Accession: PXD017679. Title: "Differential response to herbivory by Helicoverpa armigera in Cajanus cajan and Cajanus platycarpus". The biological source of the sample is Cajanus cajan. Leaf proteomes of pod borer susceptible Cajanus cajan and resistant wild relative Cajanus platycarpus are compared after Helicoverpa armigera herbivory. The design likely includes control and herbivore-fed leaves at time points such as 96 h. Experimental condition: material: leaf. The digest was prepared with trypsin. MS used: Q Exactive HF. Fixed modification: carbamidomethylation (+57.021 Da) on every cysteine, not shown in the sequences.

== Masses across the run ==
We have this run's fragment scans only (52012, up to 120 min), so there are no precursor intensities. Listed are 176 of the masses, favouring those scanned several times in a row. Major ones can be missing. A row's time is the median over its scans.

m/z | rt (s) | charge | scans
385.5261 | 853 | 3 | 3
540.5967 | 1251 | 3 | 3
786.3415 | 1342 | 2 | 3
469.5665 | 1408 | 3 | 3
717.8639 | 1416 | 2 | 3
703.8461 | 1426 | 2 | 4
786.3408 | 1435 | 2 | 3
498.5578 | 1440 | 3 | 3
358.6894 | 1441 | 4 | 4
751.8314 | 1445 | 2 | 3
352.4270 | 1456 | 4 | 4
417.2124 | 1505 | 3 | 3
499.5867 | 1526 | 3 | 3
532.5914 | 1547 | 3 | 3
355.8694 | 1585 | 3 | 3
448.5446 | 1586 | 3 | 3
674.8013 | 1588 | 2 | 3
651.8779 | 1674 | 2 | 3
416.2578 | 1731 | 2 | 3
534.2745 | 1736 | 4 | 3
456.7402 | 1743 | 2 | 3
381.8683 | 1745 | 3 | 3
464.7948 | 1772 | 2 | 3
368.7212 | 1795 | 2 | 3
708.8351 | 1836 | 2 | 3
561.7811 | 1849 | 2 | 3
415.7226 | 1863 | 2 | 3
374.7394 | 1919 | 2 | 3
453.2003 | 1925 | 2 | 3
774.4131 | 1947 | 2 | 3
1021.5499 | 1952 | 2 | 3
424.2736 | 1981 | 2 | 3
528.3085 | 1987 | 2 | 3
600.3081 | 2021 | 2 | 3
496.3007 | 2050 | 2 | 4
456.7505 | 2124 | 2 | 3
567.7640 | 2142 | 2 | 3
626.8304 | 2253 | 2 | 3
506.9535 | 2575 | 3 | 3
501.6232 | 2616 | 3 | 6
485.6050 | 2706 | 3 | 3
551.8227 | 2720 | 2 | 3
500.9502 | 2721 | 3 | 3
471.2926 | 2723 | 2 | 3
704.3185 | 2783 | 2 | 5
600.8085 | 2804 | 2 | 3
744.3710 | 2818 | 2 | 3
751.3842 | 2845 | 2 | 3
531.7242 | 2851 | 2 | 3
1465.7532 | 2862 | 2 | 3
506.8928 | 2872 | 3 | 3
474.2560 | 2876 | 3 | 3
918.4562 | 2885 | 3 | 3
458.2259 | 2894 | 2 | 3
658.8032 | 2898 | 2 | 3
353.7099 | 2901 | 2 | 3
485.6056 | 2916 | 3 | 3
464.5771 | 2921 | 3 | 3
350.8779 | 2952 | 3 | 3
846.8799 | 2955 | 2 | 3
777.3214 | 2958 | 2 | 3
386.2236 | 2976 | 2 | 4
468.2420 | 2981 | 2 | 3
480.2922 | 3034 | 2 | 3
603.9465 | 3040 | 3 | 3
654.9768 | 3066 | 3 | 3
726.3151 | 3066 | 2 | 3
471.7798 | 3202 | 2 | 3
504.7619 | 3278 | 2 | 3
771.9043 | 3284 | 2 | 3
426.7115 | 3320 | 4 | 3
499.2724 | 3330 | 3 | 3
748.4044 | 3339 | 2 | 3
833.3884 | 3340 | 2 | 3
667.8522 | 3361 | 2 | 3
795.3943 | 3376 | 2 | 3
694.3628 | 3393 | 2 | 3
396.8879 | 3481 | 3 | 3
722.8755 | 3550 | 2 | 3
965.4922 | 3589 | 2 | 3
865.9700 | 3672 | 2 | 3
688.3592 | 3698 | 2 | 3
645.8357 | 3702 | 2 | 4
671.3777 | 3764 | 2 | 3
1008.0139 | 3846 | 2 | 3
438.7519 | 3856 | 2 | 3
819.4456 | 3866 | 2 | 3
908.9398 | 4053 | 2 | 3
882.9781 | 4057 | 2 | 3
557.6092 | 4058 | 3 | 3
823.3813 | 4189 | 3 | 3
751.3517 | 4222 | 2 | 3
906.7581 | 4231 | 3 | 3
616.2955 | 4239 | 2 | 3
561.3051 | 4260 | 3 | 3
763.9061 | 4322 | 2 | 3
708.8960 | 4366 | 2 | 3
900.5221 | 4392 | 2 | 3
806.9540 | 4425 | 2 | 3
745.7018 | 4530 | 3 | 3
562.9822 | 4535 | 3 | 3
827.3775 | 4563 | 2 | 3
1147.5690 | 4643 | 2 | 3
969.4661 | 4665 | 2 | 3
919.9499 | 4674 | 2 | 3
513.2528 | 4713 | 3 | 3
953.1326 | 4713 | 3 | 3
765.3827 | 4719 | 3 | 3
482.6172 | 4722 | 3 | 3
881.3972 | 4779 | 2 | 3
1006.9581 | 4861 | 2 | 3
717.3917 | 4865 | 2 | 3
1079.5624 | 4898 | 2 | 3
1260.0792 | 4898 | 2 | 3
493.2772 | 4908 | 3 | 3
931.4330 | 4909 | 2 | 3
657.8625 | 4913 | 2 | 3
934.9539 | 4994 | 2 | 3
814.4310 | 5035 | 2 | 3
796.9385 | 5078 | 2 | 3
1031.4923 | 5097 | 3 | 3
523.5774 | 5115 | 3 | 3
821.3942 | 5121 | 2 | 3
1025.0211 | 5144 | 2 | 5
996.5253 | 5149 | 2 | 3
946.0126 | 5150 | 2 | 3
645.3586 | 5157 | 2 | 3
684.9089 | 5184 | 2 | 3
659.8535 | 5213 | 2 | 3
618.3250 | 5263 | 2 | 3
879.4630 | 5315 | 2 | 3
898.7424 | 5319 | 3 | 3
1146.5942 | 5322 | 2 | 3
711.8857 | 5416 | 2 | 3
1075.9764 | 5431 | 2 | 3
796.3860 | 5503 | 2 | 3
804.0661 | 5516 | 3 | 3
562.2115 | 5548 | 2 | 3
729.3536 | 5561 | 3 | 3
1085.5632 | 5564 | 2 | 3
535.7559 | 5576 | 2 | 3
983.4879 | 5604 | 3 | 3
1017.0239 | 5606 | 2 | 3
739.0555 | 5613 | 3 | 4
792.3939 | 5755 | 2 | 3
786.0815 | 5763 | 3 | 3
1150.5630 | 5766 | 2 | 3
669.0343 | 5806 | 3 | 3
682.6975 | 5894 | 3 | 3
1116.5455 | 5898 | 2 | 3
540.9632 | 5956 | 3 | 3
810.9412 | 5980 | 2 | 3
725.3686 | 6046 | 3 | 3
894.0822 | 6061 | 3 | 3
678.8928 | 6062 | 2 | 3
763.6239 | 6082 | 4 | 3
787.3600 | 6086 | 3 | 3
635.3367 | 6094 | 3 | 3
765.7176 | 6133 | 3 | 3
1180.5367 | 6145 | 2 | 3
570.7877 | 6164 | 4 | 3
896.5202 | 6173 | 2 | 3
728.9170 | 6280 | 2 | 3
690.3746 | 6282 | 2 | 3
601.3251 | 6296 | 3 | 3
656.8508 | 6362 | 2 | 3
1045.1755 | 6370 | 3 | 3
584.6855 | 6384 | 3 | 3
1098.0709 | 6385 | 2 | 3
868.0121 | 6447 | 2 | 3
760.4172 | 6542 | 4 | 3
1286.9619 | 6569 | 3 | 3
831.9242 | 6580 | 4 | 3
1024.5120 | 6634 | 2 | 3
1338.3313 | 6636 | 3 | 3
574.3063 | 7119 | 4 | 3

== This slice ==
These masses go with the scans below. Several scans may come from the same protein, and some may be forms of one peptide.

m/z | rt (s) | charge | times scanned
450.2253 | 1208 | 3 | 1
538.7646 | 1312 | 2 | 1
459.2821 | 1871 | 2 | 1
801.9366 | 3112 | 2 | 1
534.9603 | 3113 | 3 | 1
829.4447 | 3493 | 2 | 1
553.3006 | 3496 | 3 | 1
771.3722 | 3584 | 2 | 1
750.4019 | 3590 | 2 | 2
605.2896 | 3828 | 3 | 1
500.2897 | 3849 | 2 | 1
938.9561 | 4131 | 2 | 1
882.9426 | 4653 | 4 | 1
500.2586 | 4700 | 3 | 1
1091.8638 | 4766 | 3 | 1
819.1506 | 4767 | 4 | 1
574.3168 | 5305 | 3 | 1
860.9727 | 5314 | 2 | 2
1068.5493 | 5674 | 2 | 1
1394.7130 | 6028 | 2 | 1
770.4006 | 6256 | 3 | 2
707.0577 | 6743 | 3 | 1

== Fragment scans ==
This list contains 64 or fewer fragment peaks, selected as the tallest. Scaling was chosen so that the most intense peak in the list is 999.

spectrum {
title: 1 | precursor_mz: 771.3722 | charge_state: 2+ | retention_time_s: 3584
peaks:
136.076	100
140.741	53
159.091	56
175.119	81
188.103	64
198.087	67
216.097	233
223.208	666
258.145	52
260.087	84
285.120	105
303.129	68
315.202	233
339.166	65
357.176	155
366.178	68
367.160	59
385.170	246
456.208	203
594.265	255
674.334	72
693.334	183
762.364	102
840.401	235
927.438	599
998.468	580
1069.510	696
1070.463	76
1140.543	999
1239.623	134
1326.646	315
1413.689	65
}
First choice: QSSVAAASFVSSGGMR (near certain)
Protein: DUF1995 domain-containing protein (KK1_007011, A0A151U4W2)
Annotation:
- y12, 1140.543
- y11, 1069.510
- y9, 927.438
- y10, 998.468
- y14, 1326.646
- y6, 594.265
- b4-17, 385.170
- y8, 840.401
- b2, 216.097
- b5-17, 456.208
- y7, 693.334
- y13, 1239.623
- b3-18, 285.120
- parent-18^2, 762.364
- y1, 175.119
- b3, 303.129
- b2-18, 198.087
- y15, 1413.689
- a2, 188.103
- int SVA, 258.145

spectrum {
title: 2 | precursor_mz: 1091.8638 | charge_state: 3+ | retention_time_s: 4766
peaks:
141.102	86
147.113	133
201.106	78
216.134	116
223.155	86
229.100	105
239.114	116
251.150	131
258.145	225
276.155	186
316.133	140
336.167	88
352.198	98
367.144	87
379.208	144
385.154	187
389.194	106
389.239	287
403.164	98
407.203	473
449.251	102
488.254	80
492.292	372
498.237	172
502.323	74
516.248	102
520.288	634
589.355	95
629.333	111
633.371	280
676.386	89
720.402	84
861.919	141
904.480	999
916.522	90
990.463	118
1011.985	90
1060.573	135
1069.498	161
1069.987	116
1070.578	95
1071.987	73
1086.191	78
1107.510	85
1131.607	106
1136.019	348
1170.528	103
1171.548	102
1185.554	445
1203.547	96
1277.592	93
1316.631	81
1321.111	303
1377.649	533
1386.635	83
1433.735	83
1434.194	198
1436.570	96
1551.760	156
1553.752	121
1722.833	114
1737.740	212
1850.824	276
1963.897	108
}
First choice: APTHIISTISDDRGEEPCYAGVPMSSIIEK (near certain)
Protein: ATP citrate synthase (KK1_038198, A0A151RDD5)
Annotation:
- y8, 904.480
- b5, 520.288
- y25^2, 1377.649
- b4, 407.203
- b22^2, 1185.554
- a5, 492.292
- b21^2, 1136.019
- y24^2, 1321.111
- y3, 389.239
- b6, 633.371
- y2-18, 258.145
- y26^2, 1434.194
- y2, 276.155
- y19^2, 1069.498
- y14, 1551.760
- a4, 379.208
- b16^2, 861.919
- int PMS, 316.133
- y10, 1060.573
- y1, 147.113
- int HI, 251.150
- b18^2, 990.463
- int TH, 239.114
- b16, 1722.833
- int PMSSII, 629.333
- y11, 1131.607
- b4-18, 389.194
- int PM, 229.100
- y21^2, 1170.528
- int PMSSI, 516.248
- int PTHI, 449.251
- int THI, 352.198
- int PMSS, 403.164
- y5, 589.355
- y23^2, 1277.592
- y18^2, 1011.985
- b9-18, 916.522
- y6, 676.386
- int PTH, 336.167
- a2, 141.102
- int HI-28, 223.155
- b20^2, 1107.510
- b7, 720.402
- b26^2, 1386.635
- parent-17^3, 1086.191
- int PM-28, 201.106
- y4, 502.323
- b19^2, 1071.987

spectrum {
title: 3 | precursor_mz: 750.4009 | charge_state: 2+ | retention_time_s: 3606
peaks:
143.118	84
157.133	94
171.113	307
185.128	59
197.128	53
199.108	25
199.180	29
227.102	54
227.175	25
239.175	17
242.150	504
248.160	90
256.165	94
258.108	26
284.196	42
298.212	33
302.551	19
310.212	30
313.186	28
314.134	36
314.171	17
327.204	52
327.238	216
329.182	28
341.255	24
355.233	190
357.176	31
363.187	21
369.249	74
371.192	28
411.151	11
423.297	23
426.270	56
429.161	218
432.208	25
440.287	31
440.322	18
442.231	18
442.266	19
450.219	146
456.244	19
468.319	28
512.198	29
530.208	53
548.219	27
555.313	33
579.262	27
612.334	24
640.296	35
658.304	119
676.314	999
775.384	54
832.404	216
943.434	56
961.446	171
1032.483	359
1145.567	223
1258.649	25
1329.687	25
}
First choice: VAAIIAEGVPESDTK (near certain)
Protein: ATP citrate synthase (KK1_038198, A0A151RDD5)
Annotation:
- y6, 676.314
- b3, 242.150
- y10, 1032.483
- b2, 171.113
- y11, 1145.567
- int PESD, 429.161
- a4, 327.238
- y8, 832.404
- b4, 355.233
- y9, 961.446
- y4, 450.219
- y6-18, 658.304
- int AAI, 256.165
- int AI-28, 157.133
- y2, 248.160
- a2, 143.118
- int AAII, 369.249
- int AI, 185.128
- y9-18, 943.434
- y7, 775.384
- int PE, 227.102
- int VP, 197.128
- int PESDT, 530.208
- int PES, 314.134
- int AII, 298.212
- int AEGV, 357.176
- int II-28, 199.180
- b5, 468.319
- int IAEG, 371.192
- y5, 579.262
- int AEG, 258.108
- y4-18, 432.208
- y12, 1258.649
- y13, 1329.687
- int PE-28, 199.108
- int II, 227.175
- y3, 363.187
- a5, 440.322
- int IAE, 314.171

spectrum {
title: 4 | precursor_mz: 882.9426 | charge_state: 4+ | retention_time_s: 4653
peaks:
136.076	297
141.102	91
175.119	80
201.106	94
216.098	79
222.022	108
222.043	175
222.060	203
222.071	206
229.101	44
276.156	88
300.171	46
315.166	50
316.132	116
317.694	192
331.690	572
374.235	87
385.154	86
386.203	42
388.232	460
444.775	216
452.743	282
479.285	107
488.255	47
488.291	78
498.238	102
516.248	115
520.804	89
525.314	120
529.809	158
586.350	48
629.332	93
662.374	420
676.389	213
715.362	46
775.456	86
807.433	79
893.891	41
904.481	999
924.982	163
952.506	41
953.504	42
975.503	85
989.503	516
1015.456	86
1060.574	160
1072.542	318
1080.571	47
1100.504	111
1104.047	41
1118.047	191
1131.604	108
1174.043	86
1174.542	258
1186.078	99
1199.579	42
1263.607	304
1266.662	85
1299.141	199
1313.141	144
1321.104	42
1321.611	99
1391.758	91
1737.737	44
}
Relative to scan 2, the neutral mass is about 255.17 Da heavier. Recurring here: that scan's y2, y6, y8, y10, y11 and y24^2. Shifted by that mass, divided by the ion's charge: that scan's b4 to 662.374 (b6 here), b5 to 775.456 (b7 here), b16^2 to 989.503 (b18^2 here), b18^2 to 1118.047 (b20^2 here), b19^2 to 1199.579 (b21^2 here).
First choice: VRAPTHIISTISDDRGEEPCYAGVPMSSIIEK (near certain)
Protein: ATP citrate synthase (KK1_038198, A0A151RDD5)
Annotation:
- y8, 904.481
- b6^2, 331.690
- b18^2, 989.503
- b7^2, 388.232
- b6, 662.374
- b23^2, 1263.607
- imm Y, 136.076
- y8^2, 452.743
- b8^2, 444.775
- y6, 676.389
- b20^2, 1118.047
- b17^2, 924.982
- y10, 1060.574
- b10-18^2, 529.809
- b24^2, 1313.141
- b5, 525.314
- int PMS, 316.132
- int PMSSI, 516.248
- y11, 1131.604
- b9-18^2, 479.285
- y24^2+i, 1321.611
- int PM-28, 201.106
- int PMSSII, 629.332
- b13, 1391.758
- y2, 276.156
- b7, 775.456
- y7, 807.433
- b9^2, 488.291
- b11-18^2, 586.350
- int PM, 229.101
- b21^2, 1199.579
- y24^2, 1321.104

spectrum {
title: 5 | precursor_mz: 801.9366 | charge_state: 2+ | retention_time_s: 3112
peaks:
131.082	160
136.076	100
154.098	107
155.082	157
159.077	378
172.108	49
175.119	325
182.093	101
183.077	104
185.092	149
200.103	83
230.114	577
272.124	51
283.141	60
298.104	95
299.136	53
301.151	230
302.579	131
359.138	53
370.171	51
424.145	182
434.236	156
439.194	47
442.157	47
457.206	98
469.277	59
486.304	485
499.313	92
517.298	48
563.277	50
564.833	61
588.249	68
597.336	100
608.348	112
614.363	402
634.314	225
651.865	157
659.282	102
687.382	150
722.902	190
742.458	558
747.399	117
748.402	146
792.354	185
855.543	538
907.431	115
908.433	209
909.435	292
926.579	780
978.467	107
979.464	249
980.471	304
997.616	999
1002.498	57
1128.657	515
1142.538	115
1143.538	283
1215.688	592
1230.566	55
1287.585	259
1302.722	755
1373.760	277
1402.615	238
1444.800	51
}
First choice: SAAASSMAALKQPTIR (near certain)
Protein: ATP citrate synthase (KK1_038198, A0A151RDD5)
Annotation:
- y9, 997.616
- y8, 926.579
- y12, 1302.722
- y11, 1215.688
- b3, 230.114
- y6, 742.458
- y7, 855.543
- y10, 1128.657
- y4, 486.304
- y5, 614.363
- b2, 159.077
- y1, 175.119
- y13, 1373.760
- b4, 301.151
- y14^2, 722.902
- a2, 131.082
- y12^2, 651.865
- y13^2, 687.382
- y11^2, 608.348
- b8-18, 659.282
- y5-17, 597.336
- b6-18, 457.206
- y9^2, 499.313
- b7-18, 588.249
- y10^2, 564.833
- b4-18, 283.141
- y4-17, 469.277
- y14, 1444.800
- b5-18, 370.171
Apparently also in the isolation window: QADGSYACIAESATR, charge 2, m/z 800.36; its peaks: b2 200.103, y4 434.236, y5 563.277, y6 634.314, y7 747.399, y8 907.431, y9 978.467

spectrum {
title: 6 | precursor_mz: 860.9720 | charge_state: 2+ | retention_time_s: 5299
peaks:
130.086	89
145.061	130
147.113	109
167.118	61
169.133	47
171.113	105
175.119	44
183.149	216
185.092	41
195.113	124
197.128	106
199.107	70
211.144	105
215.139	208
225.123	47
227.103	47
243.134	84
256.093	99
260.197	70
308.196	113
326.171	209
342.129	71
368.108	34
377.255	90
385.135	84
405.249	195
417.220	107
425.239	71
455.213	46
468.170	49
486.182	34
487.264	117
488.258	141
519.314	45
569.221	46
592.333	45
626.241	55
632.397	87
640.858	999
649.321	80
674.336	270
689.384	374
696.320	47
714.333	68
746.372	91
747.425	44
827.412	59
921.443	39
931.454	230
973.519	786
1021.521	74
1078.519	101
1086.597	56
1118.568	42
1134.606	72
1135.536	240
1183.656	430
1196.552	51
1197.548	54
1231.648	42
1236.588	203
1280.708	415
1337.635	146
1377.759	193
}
First choice: EITPPPIPEDLSTAIK (near certain)
Protein: ATP citrate synthase (KK1_038198, A0A151RDD5)
Annotation:
- y12^2, 640.858
- y9, 973.519
- y11, 1183.656
- y12, 1280.708
- y13^2, 689.384
- int PI-28, 183.149
- b3-18, 326.171
- a2, 215.139
- int PPPI, 405.249
- y13, 1377.759
- int PP, 195.113
- y9^2, 487.264
- int PPI, 308.196
- y1, 147.113
- int PI, 211.144
- int TP-28, 171.113
- y1-17, 130.086
- y6, 632.397
- b2, 243.134
- int PPIPED, 649.321
- int PED, 342.129
- y2, 260.197
- int TP, 199.107
- int PP-28, 167.118
- y10, 1086.597
- b2-18, 225.123
- int PE, 227.103
- int IPED, 455.213
- y11^2, 592.333
- y5, 519.314
- y7, 747.425

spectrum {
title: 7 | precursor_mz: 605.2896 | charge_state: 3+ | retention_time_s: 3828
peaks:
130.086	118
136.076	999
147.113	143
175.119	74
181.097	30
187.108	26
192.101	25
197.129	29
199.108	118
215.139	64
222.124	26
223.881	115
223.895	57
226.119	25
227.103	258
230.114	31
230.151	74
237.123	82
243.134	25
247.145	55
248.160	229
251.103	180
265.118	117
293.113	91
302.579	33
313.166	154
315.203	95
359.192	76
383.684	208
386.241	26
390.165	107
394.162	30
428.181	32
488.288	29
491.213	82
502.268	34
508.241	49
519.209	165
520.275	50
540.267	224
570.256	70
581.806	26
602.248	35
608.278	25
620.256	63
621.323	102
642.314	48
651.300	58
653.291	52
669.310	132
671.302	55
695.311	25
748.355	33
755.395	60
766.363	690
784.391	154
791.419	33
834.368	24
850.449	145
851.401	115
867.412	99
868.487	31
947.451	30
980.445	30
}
First choice: unidentified

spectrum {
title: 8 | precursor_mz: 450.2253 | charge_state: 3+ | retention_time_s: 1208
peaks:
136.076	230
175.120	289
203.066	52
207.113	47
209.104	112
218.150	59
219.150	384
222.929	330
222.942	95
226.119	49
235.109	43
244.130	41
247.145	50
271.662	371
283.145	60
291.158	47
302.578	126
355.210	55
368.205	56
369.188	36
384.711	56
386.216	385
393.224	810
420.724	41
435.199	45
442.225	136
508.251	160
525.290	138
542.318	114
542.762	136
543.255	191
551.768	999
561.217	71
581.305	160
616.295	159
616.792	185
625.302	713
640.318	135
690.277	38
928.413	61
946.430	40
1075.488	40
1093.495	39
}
First choice: VFSDDKDRPNR (near certain)
Protein: DUF1995 domain-containing protein (KK1_007011, A0A151U4W2)
Annotation:
- y9^2, 551.768
- y6^2, 393.224
- y10^2, 625.302
- y3, 386.216
- a2, 219.150
- y4^2, 271.662
- y1, 175.120
- y9-17^2, 543.255
- y10-17^2, 616.792
- y8^2, 508.251
- y10-18^2, 616.295
- y4-17, 525.290
- y7-17^2, 442.225
- y9-18^2, 542.762
- y5-17, 640.318
- y4, 542.318
- y3-18, 368.205
- y6-17^2, 384.711
- int SD, 203.066
- b2, 247.145
- int FS-28, 207.113
- int FS, 235.109
- int DK, 244.130
- b8-17, 946.430
- y3-17, 369.188

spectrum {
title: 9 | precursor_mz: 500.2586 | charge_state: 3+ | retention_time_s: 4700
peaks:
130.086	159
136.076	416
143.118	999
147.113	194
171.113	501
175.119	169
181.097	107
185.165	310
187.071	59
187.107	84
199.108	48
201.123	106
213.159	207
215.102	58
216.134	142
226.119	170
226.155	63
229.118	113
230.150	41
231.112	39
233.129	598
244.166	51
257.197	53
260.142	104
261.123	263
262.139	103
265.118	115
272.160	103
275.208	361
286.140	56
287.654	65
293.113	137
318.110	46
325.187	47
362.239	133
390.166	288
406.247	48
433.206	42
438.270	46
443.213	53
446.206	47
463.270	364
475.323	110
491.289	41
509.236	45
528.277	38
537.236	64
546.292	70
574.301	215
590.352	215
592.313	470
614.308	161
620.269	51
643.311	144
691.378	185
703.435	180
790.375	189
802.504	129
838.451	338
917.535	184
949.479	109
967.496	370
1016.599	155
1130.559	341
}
First choice: GLTPYEFVEGMKK (near certain)
Protein: ATP citrate synthase (KK1_038198, A0A151RDD5)
Annotation:
- a2, 143.118
- int PY-28, 233.129
- b2, 171.113
- y5, 592.313
- imm Y, 136.076
- y8, 967.496
- y4, 463.270
- y2, 275.208
- y9, 1130.559
- y7, 838.451
- int PYE, 390.166
- int PY, 261.123
- y5-18, 574.301
- y1, 147.113
- b7-18, 790.375
- y6, 691.378
- y10^2, 614.308
- y1-17, 130.086
- b6-18, 643.311
- int YE, 293.113
- int YE-28, 265.118
- int VE, 229.118
- y8-18, 949.479
- int TP-18, 181.097
- int VE-28, 201.123
- int MK, 260.142
- b3, 272.160
- y5-18^2, 287.654
- int PYEF, 537.236
- int EG, 187.071
- int VEG, 286.140
- y2-18, 257.197
- a3, 244.166
- int TP, 199.108
- y3, 406.247
- int EGMK, 446.206
- int EGM, 318.110
- int FVEG, 433.206

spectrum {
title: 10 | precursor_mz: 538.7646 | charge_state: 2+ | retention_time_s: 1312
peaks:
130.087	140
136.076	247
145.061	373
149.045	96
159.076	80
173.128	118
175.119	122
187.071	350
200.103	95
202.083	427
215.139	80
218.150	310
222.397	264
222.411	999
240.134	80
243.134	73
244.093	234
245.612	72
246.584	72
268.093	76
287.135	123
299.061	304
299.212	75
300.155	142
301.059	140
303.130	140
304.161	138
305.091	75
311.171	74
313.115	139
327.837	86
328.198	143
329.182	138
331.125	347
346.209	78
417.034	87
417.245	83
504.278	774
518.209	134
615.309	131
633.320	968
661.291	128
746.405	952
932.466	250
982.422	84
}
First choice: SGGELESAQAK (near certain)
Protein: ATP citrate synthase (KK1_038198, A0A151RDD5)
Annotation:
- y6, 633.320
- y7, 746.405
- y5, 504.278
- b3, 202.083
- b2, 145.061
- int GE, 187.071
- b4, 331.125
- y2, 218.150
- y9, 932.466
- int GGE, 244.093
- y3-18, 328.198
- int GEL, 300.155
- y1-17, 130.087
- a4, 303.130
- b4-18, 313.115
- y3-17, 329.182
- y6-18, 615.309
- int SAQ, 287.135
- int AQ, 200.103
- y4, 417.245
- int EL-28, 215.139
- int SA, 159.076
- y3, 346.209
- int EL, 243.134

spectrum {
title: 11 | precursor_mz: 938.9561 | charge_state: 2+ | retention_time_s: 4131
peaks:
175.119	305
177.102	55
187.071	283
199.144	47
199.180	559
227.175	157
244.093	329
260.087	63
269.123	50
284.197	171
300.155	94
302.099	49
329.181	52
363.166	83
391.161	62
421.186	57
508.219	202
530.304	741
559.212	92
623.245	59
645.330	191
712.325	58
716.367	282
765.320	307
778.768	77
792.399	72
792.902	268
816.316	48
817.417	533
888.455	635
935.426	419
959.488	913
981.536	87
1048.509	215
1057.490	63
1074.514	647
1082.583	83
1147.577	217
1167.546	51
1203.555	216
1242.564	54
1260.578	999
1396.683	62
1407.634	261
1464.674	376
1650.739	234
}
First choice: LIGEGFGEDAATADNQLR (near certain)
Protein: AP-4 complex subunit epsilon (KK1_000937, A0A151SIW2)
Annotation:
- y12, 1260.578
- y9, 959.488
- y4, 530.304
- y10, 1074.514
- y8, 888.455
- a2, 199.180
- y7, 817.417
- y14, 1464.674
- int GEG, 244.093
- y1, 175.119
- int GE, 187.071
- y6, 716.367
- y13, 1407.634
- y16, 1650.739
- y11, 1203.555
- y5, 645.330
- b3, 284.197
- b2, 227.175
- int IGE, 300.155
- y10-17, 1057.490
- int GEGF, 391.161
- y12-18, 1242.564
- int GED, 302.099

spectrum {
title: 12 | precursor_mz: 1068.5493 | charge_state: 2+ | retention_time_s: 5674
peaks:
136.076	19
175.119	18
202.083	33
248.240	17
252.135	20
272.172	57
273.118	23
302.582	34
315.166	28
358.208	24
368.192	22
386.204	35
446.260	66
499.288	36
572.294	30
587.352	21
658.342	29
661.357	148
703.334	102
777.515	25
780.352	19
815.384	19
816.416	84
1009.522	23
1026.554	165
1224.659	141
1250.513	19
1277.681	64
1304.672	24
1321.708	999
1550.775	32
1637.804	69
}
First choice: IASNLSNDPPTPLIMWNPR (near certain)
Protein: DUF1995 domain-containing protein (KK1_007011, A0A151U4W2)
Annotation:
- y11, 1321.708
- y8, 1026.554
- y11^2, 661.357
- y10, 1224.659
- y5, 703.334
- y6, 816.416
- y14, 1637.804
- y2, 272.172
- b5, 499.288
- b4, 386.204
- int SN, 202.083
- y13, 1550.775
- y4, 572.294
- int SNL, 315.166
- y11-17, 1304.672
- a4, 358.208
- y8-17, 1009.522
- int ASN, 273.118
- b4-18, 368.192
- b8, 815.384
- y1, 175.119

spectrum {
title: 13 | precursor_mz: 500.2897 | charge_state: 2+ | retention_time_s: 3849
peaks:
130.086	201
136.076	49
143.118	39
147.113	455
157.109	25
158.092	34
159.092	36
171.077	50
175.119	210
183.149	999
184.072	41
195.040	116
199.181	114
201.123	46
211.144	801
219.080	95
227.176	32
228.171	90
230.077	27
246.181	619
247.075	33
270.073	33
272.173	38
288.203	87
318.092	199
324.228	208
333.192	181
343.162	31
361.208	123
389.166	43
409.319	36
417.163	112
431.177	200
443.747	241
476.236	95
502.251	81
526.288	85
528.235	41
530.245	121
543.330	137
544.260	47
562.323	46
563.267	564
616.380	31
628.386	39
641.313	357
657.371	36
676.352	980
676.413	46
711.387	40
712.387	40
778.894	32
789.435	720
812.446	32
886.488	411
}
First choice: IPLISDDVK (near certain)
Protein: MscS family inner membrane protein ynaI (KK1_021430, A0A151UCZ0)
Annotation:
- a2, 183.149
- y6, 676.352
- b2, 211.144
- y7, 789.435
- y2, 246.181
- y5, 563.267
- y1, 147.113
- y8, 886.488
- int PLISDD, 641.313
- y8^2, 443.747
- b3, 324.228
- y1-17, 130.086
- int ISDD, 431.177
- int SDD, 318.092
- y3, 361.208
- int LI-28, 199.181
- int SDDV, 417.163
- y4, 476.236
- y2-18, 228.171
- int PLISD, 526.288
- int IS, 201.123
- int LI, 227.176

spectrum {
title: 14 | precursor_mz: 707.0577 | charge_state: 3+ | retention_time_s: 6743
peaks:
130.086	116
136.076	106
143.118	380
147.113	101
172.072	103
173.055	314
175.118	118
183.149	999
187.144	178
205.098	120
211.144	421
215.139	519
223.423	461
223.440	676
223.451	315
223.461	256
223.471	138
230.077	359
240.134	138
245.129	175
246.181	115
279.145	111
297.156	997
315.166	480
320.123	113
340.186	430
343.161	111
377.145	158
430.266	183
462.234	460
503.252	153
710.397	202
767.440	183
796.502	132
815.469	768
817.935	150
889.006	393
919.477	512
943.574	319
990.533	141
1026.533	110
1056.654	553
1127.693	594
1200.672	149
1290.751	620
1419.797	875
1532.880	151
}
First choice: GDGIFPIEYALFRPLSPVK (near certain)
Protein: glucan endo-1,3-beta-D-glucosidase (KK1_038114, A0A151RDK9)
Annotation:
- y12, 1419.797
- y14^2, 815.469
- y11, 1290.751
- y10, 1127.693
- y9, 1056.654
- a4, 315.166
- int PIE, 340.186
- y15^2, 889.006
- b3, 230.077
- y8, 943.574
- b2, 173.055
- y12^2, 710.397
- y4, 430.266
- int PIEY, 503.252
- y13, 1532.880
- y7, 796.502
- y1-17, 130.086
- y2, 246.181
- b4, 343.161
- imm Y, 136.076
- y1, 147.113

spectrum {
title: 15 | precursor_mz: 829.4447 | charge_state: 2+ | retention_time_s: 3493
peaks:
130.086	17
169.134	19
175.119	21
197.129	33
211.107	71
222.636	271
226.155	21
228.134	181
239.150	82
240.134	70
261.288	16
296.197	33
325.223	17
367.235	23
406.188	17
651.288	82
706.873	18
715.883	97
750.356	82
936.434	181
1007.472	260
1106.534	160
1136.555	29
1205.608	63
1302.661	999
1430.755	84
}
First choice: VQKPVVAWVSGTCAR (near certain)
Protein: ATP citrate synthase (KK1_038198, A0A151RDD5)
Annotation:
- y12, 1302.661
- y9, 1007.472
- b2, 228.134
- y8, 936.434
- y10, 1106.534
- y13^2, 715.883
- y13, 1430.755
- y6, 651.288
- y7, 750.356
- b2-17, 211.107
- y11, 1205.608
- int PVV, 296.197
- int PV, 197.129
- int PVVA, 367.235
- y1, 175.119
- int KP, 226.155
- int PV-28, 169.134
- b13^2, 706.873
- y3, 406.188
- int KPV, 325.223

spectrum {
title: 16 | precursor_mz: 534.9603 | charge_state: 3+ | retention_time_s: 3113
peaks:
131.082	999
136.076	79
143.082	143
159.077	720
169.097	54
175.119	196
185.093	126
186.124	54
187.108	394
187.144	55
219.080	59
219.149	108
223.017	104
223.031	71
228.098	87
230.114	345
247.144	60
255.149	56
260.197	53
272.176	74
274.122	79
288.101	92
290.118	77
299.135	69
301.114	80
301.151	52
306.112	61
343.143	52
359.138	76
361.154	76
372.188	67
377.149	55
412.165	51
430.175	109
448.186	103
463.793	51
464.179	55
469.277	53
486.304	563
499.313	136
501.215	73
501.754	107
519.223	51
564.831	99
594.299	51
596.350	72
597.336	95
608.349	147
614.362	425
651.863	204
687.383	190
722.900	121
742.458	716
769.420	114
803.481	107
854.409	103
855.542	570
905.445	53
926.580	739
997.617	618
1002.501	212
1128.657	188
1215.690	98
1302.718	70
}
Same neutral mass as scan 5, in a different charge state and at about the same time. The peaks in common include scan 5's y10, y10^2, y11, y11^2, y12, y12^2, y13^2 and y14^2.
First choice: SAAASSMAALKQPTIR (near certain)
Protein: ATP citrate synthase (KK1_038198, A0A151RDD5)
Annotation:
- a2, 131.082
- y8, 926.580
- b2, 159.077
- y6, 742.458
- y9, 997.617
- y7, 855.542
- y4, 486.304
- y5, 614.362
- b3, 230.114
- y12^2, 651.863
- y1, 175.119
- y13^2, 687.383
- y10, 1128.657
- y11^2, 608.349
- int AA, 143.082
- y9^2, 499.313
- y14^2, 722.900
- y10^2, 564.831
- y11, 1215.690
- y5-17, 597.336
- int SSM-18, 288.101
- int MAA, 274.122
- int SMA, 290.118
- int SMAA, 361.154
- y5-18, 596.350
- y12, 1302.718
- int SSM, 306.112
- int SM, 219.080
- int ASSM, 377.149
- y3-18^2, 186.124
- y4-17, 469.277
- b4, 301.151
- y8^2, 463.793

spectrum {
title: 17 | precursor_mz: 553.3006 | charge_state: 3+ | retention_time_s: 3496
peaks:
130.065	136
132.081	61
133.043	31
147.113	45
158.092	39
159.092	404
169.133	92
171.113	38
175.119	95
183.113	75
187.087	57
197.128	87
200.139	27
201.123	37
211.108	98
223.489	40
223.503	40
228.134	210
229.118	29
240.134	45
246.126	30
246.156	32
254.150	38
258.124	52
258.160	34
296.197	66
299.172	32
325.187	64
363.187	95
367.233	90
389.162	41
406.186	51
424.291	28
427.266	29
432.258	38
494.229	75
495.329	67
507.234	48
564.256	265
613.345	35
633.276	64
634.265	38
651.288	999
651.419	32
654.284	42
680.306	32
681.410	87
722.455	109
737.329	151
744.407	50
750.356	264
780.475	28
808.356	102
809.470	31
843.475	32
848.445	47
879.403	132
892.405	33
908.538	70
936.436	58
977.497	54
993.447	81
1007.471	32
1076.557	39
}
The same neutral mass as scan 15, in a different charge state and at about the same time. Shared peaks include scan 15's b2, y1, y3, y6, y7, y8 and y9.
First choice: VQKPVVAWVSGTCAR (near certain)
Protein: ATP citrate synthase (KK1_038198, A0A151RDD5)
Annotation:
- y6, 651.288
- imm W, 159.092
- y5, 564.256
- y7, 750.356
- b2, 228.134
- b7, 722.455
- b2-17, 211.108
- y1, 175.119
- int PV-28, 169.133
- int PVVA, 367.233
- int PV, 197.128
- b8, 908.538
- int PVV, 296.197
- y6-18, 633.276
- y8, 936.436
- int AW, 258.124
- y3, 406.186
- y4, 507.234
- y3-17, 389.162
- y1-17, 158.092
- y6-17, 634.265
- int VA, 171.113
- b6, 651.419
- y2, 246.156
- y9, 1007.471
- imm C(cam), 133.043
- int KPVV, 424.291
- a2, 200.139

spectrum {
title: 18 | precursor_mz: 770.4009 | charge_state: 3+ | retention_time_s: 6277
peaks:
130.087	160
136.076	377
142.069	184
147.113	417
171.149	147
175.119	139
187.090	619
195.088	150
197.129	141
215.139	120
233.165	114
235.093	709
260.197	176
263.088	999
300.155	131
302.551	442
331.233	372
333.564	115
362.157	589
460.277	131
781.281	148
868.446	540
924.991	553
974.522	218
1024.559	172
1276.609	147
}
First choice: MMVVLGELGGRDEYSLVEALK (very likely)
Protein: ATP citrate synthase (KK1_038198, A0A151RDD5)
Annotation:
- b2, 263.088
- a2, 235.093
- b3, 362.157
- y17^2, 924.991
- y16^2, 868.446
- y1, 147.113
- imm Y, 136.076
- y3, 331.233
- y18^2, 974.522
- y2, 260.197
- y1-17, 130.087
- int LGE, 300.155
- y4, 460.277

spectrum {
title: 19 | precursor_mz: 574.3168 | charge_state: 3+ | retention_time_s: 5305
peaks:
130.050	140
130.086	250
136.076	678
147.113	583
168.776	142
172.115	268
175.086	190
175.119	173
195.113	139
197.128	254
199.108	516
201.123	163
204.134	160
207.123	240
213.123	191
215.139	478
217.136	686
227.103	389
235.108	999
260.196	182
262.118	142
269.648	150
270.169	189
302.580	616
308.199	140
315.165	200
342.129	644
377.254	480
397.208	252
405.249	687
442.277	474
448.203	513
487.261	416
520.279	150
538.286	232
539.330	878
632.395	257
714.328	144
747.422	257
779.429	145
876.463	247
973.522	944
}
Same neutral mass as scan 6, at another charge and at about the same time. Recurring here: that scan's y1, y2, y6, y7, y9 and y9^2.
First choice: EITPPPIPEDLSTAIK (very likely)
Protein: ATP citrate synthase (KK1_038198, A0A151RDD5)
Annotation:
- y9, 973.522
- int PPPI, 405.249
- int PED, 342.129
- y1, 147.113
- a2, 215.139
- y9^2, 487.261
- y7, 747.422
- y6, 632.395
- y1-17, 130.086
- y8, 876.463
- b5, 538.286
- y2, 260.196
- b5-18, 520.279

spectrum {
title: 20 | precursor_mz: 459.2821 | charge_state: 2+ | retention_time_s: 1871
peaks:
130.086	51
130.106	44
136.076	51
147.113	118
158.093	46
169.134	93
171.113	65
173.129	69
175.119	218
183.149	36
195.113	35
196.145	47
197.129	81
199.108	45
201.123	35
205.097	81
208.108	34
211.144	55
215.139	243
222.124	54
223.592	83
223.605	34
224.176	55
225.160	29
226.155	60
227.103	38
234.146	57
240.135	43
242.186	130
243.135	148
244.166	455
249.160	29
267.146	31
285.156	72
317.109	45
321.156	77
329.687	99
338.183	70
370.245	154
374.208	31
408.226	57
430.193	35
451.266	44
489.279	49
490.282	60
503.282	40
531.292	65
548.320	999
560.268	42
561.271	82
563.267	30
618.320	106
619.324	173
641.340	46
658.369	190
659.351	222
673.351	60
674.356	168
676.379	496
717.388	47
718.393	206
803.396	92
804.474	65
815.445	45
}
First choice: LKQPLYR (near certain)
Protein: ATP citrate synthase (KK1_038198, A0A151RDD5)
Annotation:
- y4, 548.320
- y5, 676.379
- y5-17, 659.351
- y1, 175.119
- b3, 370.245
- b2, 242.186
- y2-17, 321.156
- y2, 338.183
- y6, 804.474
- y4-17, 531.292
- b2-18, 224.176
- int PL, 211.144
- imm Y, 136.076
- y1-17, 158.093
- y3, 451.266
- int PL-28, 183.149
- int PLY, 374.208
- b2-17, 225.160

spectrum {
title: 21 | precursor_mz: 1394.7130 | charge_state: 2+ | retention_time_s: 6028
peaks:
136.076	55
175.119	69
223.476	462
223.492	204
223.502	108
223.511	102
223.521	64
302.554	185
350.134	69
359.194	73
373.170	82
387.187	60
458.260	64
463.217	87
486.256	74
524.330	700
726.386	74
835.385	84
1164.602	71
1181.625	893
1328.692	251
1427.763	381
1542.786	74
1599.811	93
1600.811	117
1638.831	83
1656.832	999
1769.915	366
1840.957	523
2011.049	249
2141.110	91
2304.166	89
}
First choice: VTDGIYEGIAIGGDVFPGSTLSDHVLR (near certain)
Protein: ATP citrate synthase (KK1_038198, A0A151RDD5)
Annotation:
- y16, 1656.832
- y11, 1181.625
- y4, 524.330
- y18, 1840.957
- y13, 1427.763
- y17, 1769.915
- y12, 1328.692
- y20, 2011.049
- y15+i, 1600.811
- y15, 1599.811
- int GIYE, 463.217
- b8, 835.385
- y16-18, 1638.831
- b4, 373.170
- b5, 486.256
- y14, 1542.786
- y6, 726.386
- int GSTL, 359.194
- y11-17, 1164.602
- y1, 175.119
- int YEG, 350.134
- a5, 458.260
- int TDGI, 387.187
- imm Y, 136.076

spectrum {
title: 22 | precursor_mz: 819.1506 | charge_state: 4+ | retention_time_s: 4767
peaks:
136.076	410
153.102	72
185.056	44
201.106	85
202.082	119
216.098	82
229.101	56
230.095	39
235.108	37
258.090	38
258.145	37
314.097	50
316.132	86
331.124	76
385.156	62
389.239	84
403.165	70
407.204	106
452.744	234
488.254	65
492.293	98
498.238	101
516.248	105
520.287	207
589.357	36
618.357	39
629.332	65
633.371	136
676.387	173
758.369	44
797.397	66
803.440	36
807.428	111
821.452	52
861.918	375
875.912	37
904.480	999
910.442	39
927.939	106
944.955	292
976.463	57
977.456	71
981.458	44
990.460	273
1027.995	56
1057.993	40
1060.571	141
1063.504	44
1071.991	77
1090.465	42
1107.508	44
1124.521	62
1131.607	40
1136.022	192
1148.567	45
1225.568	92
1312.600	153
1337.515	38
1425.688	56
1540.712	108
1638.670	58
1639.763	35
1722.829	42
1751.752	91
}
Same neutral mass as scan 2, at another charge and at about the same time. Recurring here: that scan's b20^2, b21^2, y3, y5, y6, y8, y10 and y11.
First choice: APTHIISTISDDRGEEPCYAGVPMSSIIEK (near certain)
Protein: ATP citrate synthase (KK1_038198, A0A151RDD5)
Annotation:
- y8, 904.480
- imm Y, 136.076
- b16^2, 861.918
- b18^2, 990.460
- y8^2, 452.744
- b5, 520.287
- b21^2, 1136.022
- y6, 676.387
- y24-17^2, 1312.600
- y10, 1060.571
- b6, 633.371
- y7, 807.428
- b4, 407.204
- int PMSSI, 516.248
- a5, 492.293
- b23-17^2, 1225.568
- int PMS, 316.132
- int PM-28, 201.106
- y3, 389.239
- b19^2, 1071.991
- int PMSS, 403.165
- b15^2, 797.397
- int PMSSII, 629.332
- int PM, 229.101
- y26-17^2, 1425.688
- b8, 821.452
- b20^2, 1107.508
- b18-18^2, 981.458
- b16, 1722.829
- y11, 1131.607
- b17^2, 910.442
- int PC-28, 230.095
- int PC, 258.090
- y2-18, 258.145
- int YA, 235.108
- b8-18, 803.440
- y5, 589.357

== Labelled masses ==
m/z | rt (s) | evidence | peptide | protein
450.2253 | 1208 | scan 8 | VFSDDKDRPNR | DUF1995 domain-containing protein (A0A151U4W2)
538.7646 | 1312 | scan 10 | SGGELESAQAK | ATP citrate synthase (A0A151RDD5)
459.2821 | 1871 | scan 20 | LKQPLYR | ATP citrate synthase (A0A151RDD5)
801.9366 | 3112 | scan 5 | SAAASSMAALKQPTIR | ATP citrate synthase (A0A151RDD5)
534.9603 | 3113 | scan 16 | SAAASSMAALKQPTIR | ATP citrate synthase (A0A151RDD5)
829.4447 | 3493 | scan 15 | VQKPVVAWVSGTCAR | ATP citrate synthase (A0A151RDD5)
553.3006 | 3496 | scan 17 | VQKPVVAWVSGTCAR | ATP citrate synthase (A0A151RDD5)
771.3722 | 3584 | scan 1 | QSSVAAASFVSSGGMR | DUF1995 domain-containing protein (A0A151U4W2)
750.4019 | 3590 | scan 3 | VAAIIAEGVPESDTK | ATP citrate synthase (A0A151RDD5)
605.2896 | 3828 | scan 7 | no label | -
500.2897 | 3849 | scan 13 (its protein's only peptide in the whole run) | IPLISDDVK | MscS family inner membrane protein ynaI (A0A151UCZ0) (rests on one peptide)
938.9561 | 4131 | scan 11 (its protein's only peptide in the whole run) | LIGEGFGEDAATADNQLR | AP-4 complex subunit epsilon (A0A151SIW2) (rests on one peptide)
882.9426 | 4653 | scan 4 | VRAPTHIISTISDDRGEEPCYAGVPMSSIIEK | ATP citrate synthase (A0A151RDD5)
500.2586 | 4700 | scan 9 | GLTPYEFVEGMKK | ATP citrate synthase (A0A151RDD5)
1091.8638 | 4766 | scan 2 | APTHIISTISDDRGEEPCYAGVPMSSIIEK | ATP citrate synthase (A0A151RDD5)
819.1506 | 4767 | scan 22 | APTHIISTISDDRGEEPCYAGVPMSSIIEK | ATP citrate synthase (A0A151RDD5)
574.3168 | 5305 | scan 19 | EITPPPIPEDLSTAIK | ATP citrate synthase (A0A151RDD5)
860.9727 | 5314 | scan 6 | EITPPPIPEDLSTAIK | ATP citrate synthase (A0A151RDD5)
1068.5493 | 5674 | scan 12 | IASNLSNDPPTPLIMWNPR | DUF1995 domain-containing protein (A0A151U4W2)
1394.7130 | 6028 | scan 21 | VTDGIYEGIAIGGDVFPGSTLSDHVLR | ATP citrate synthase (A0A151RDD5)
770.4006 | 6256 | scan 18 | MMVVLGELGGRDEYSLVEALK | ATP citrate synthase (A0A151RDD5)
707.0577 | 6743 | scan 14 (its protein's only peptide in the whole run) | GDGIFPIEYALFRPLSPVK | glucan endo-1,3-beta-D-glucosidase (A0A151RDK9) (rests on one peptide)

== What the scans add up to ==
- Scans 1, 8 and 12: 3 peptides of DUF1995 domain-containing protein (KK1_007011, A0A151U4W2). These scans cover residues 109-124, 222-240 and 287-297 of its 348 residues.
- Scans 2, 3, 4, 5, 6, 9, 10, 15, 16, 17, 18, 19, 20, 21 and 22: 11 peptides of ATP citrate synthase (KK1_038198, A0A151RDD5). These scans cover residues 90-120, 190-216, 225-245, 249-263, 278-288, 328-343, 347-378, 466-478 and 592-598 of its 608 residues.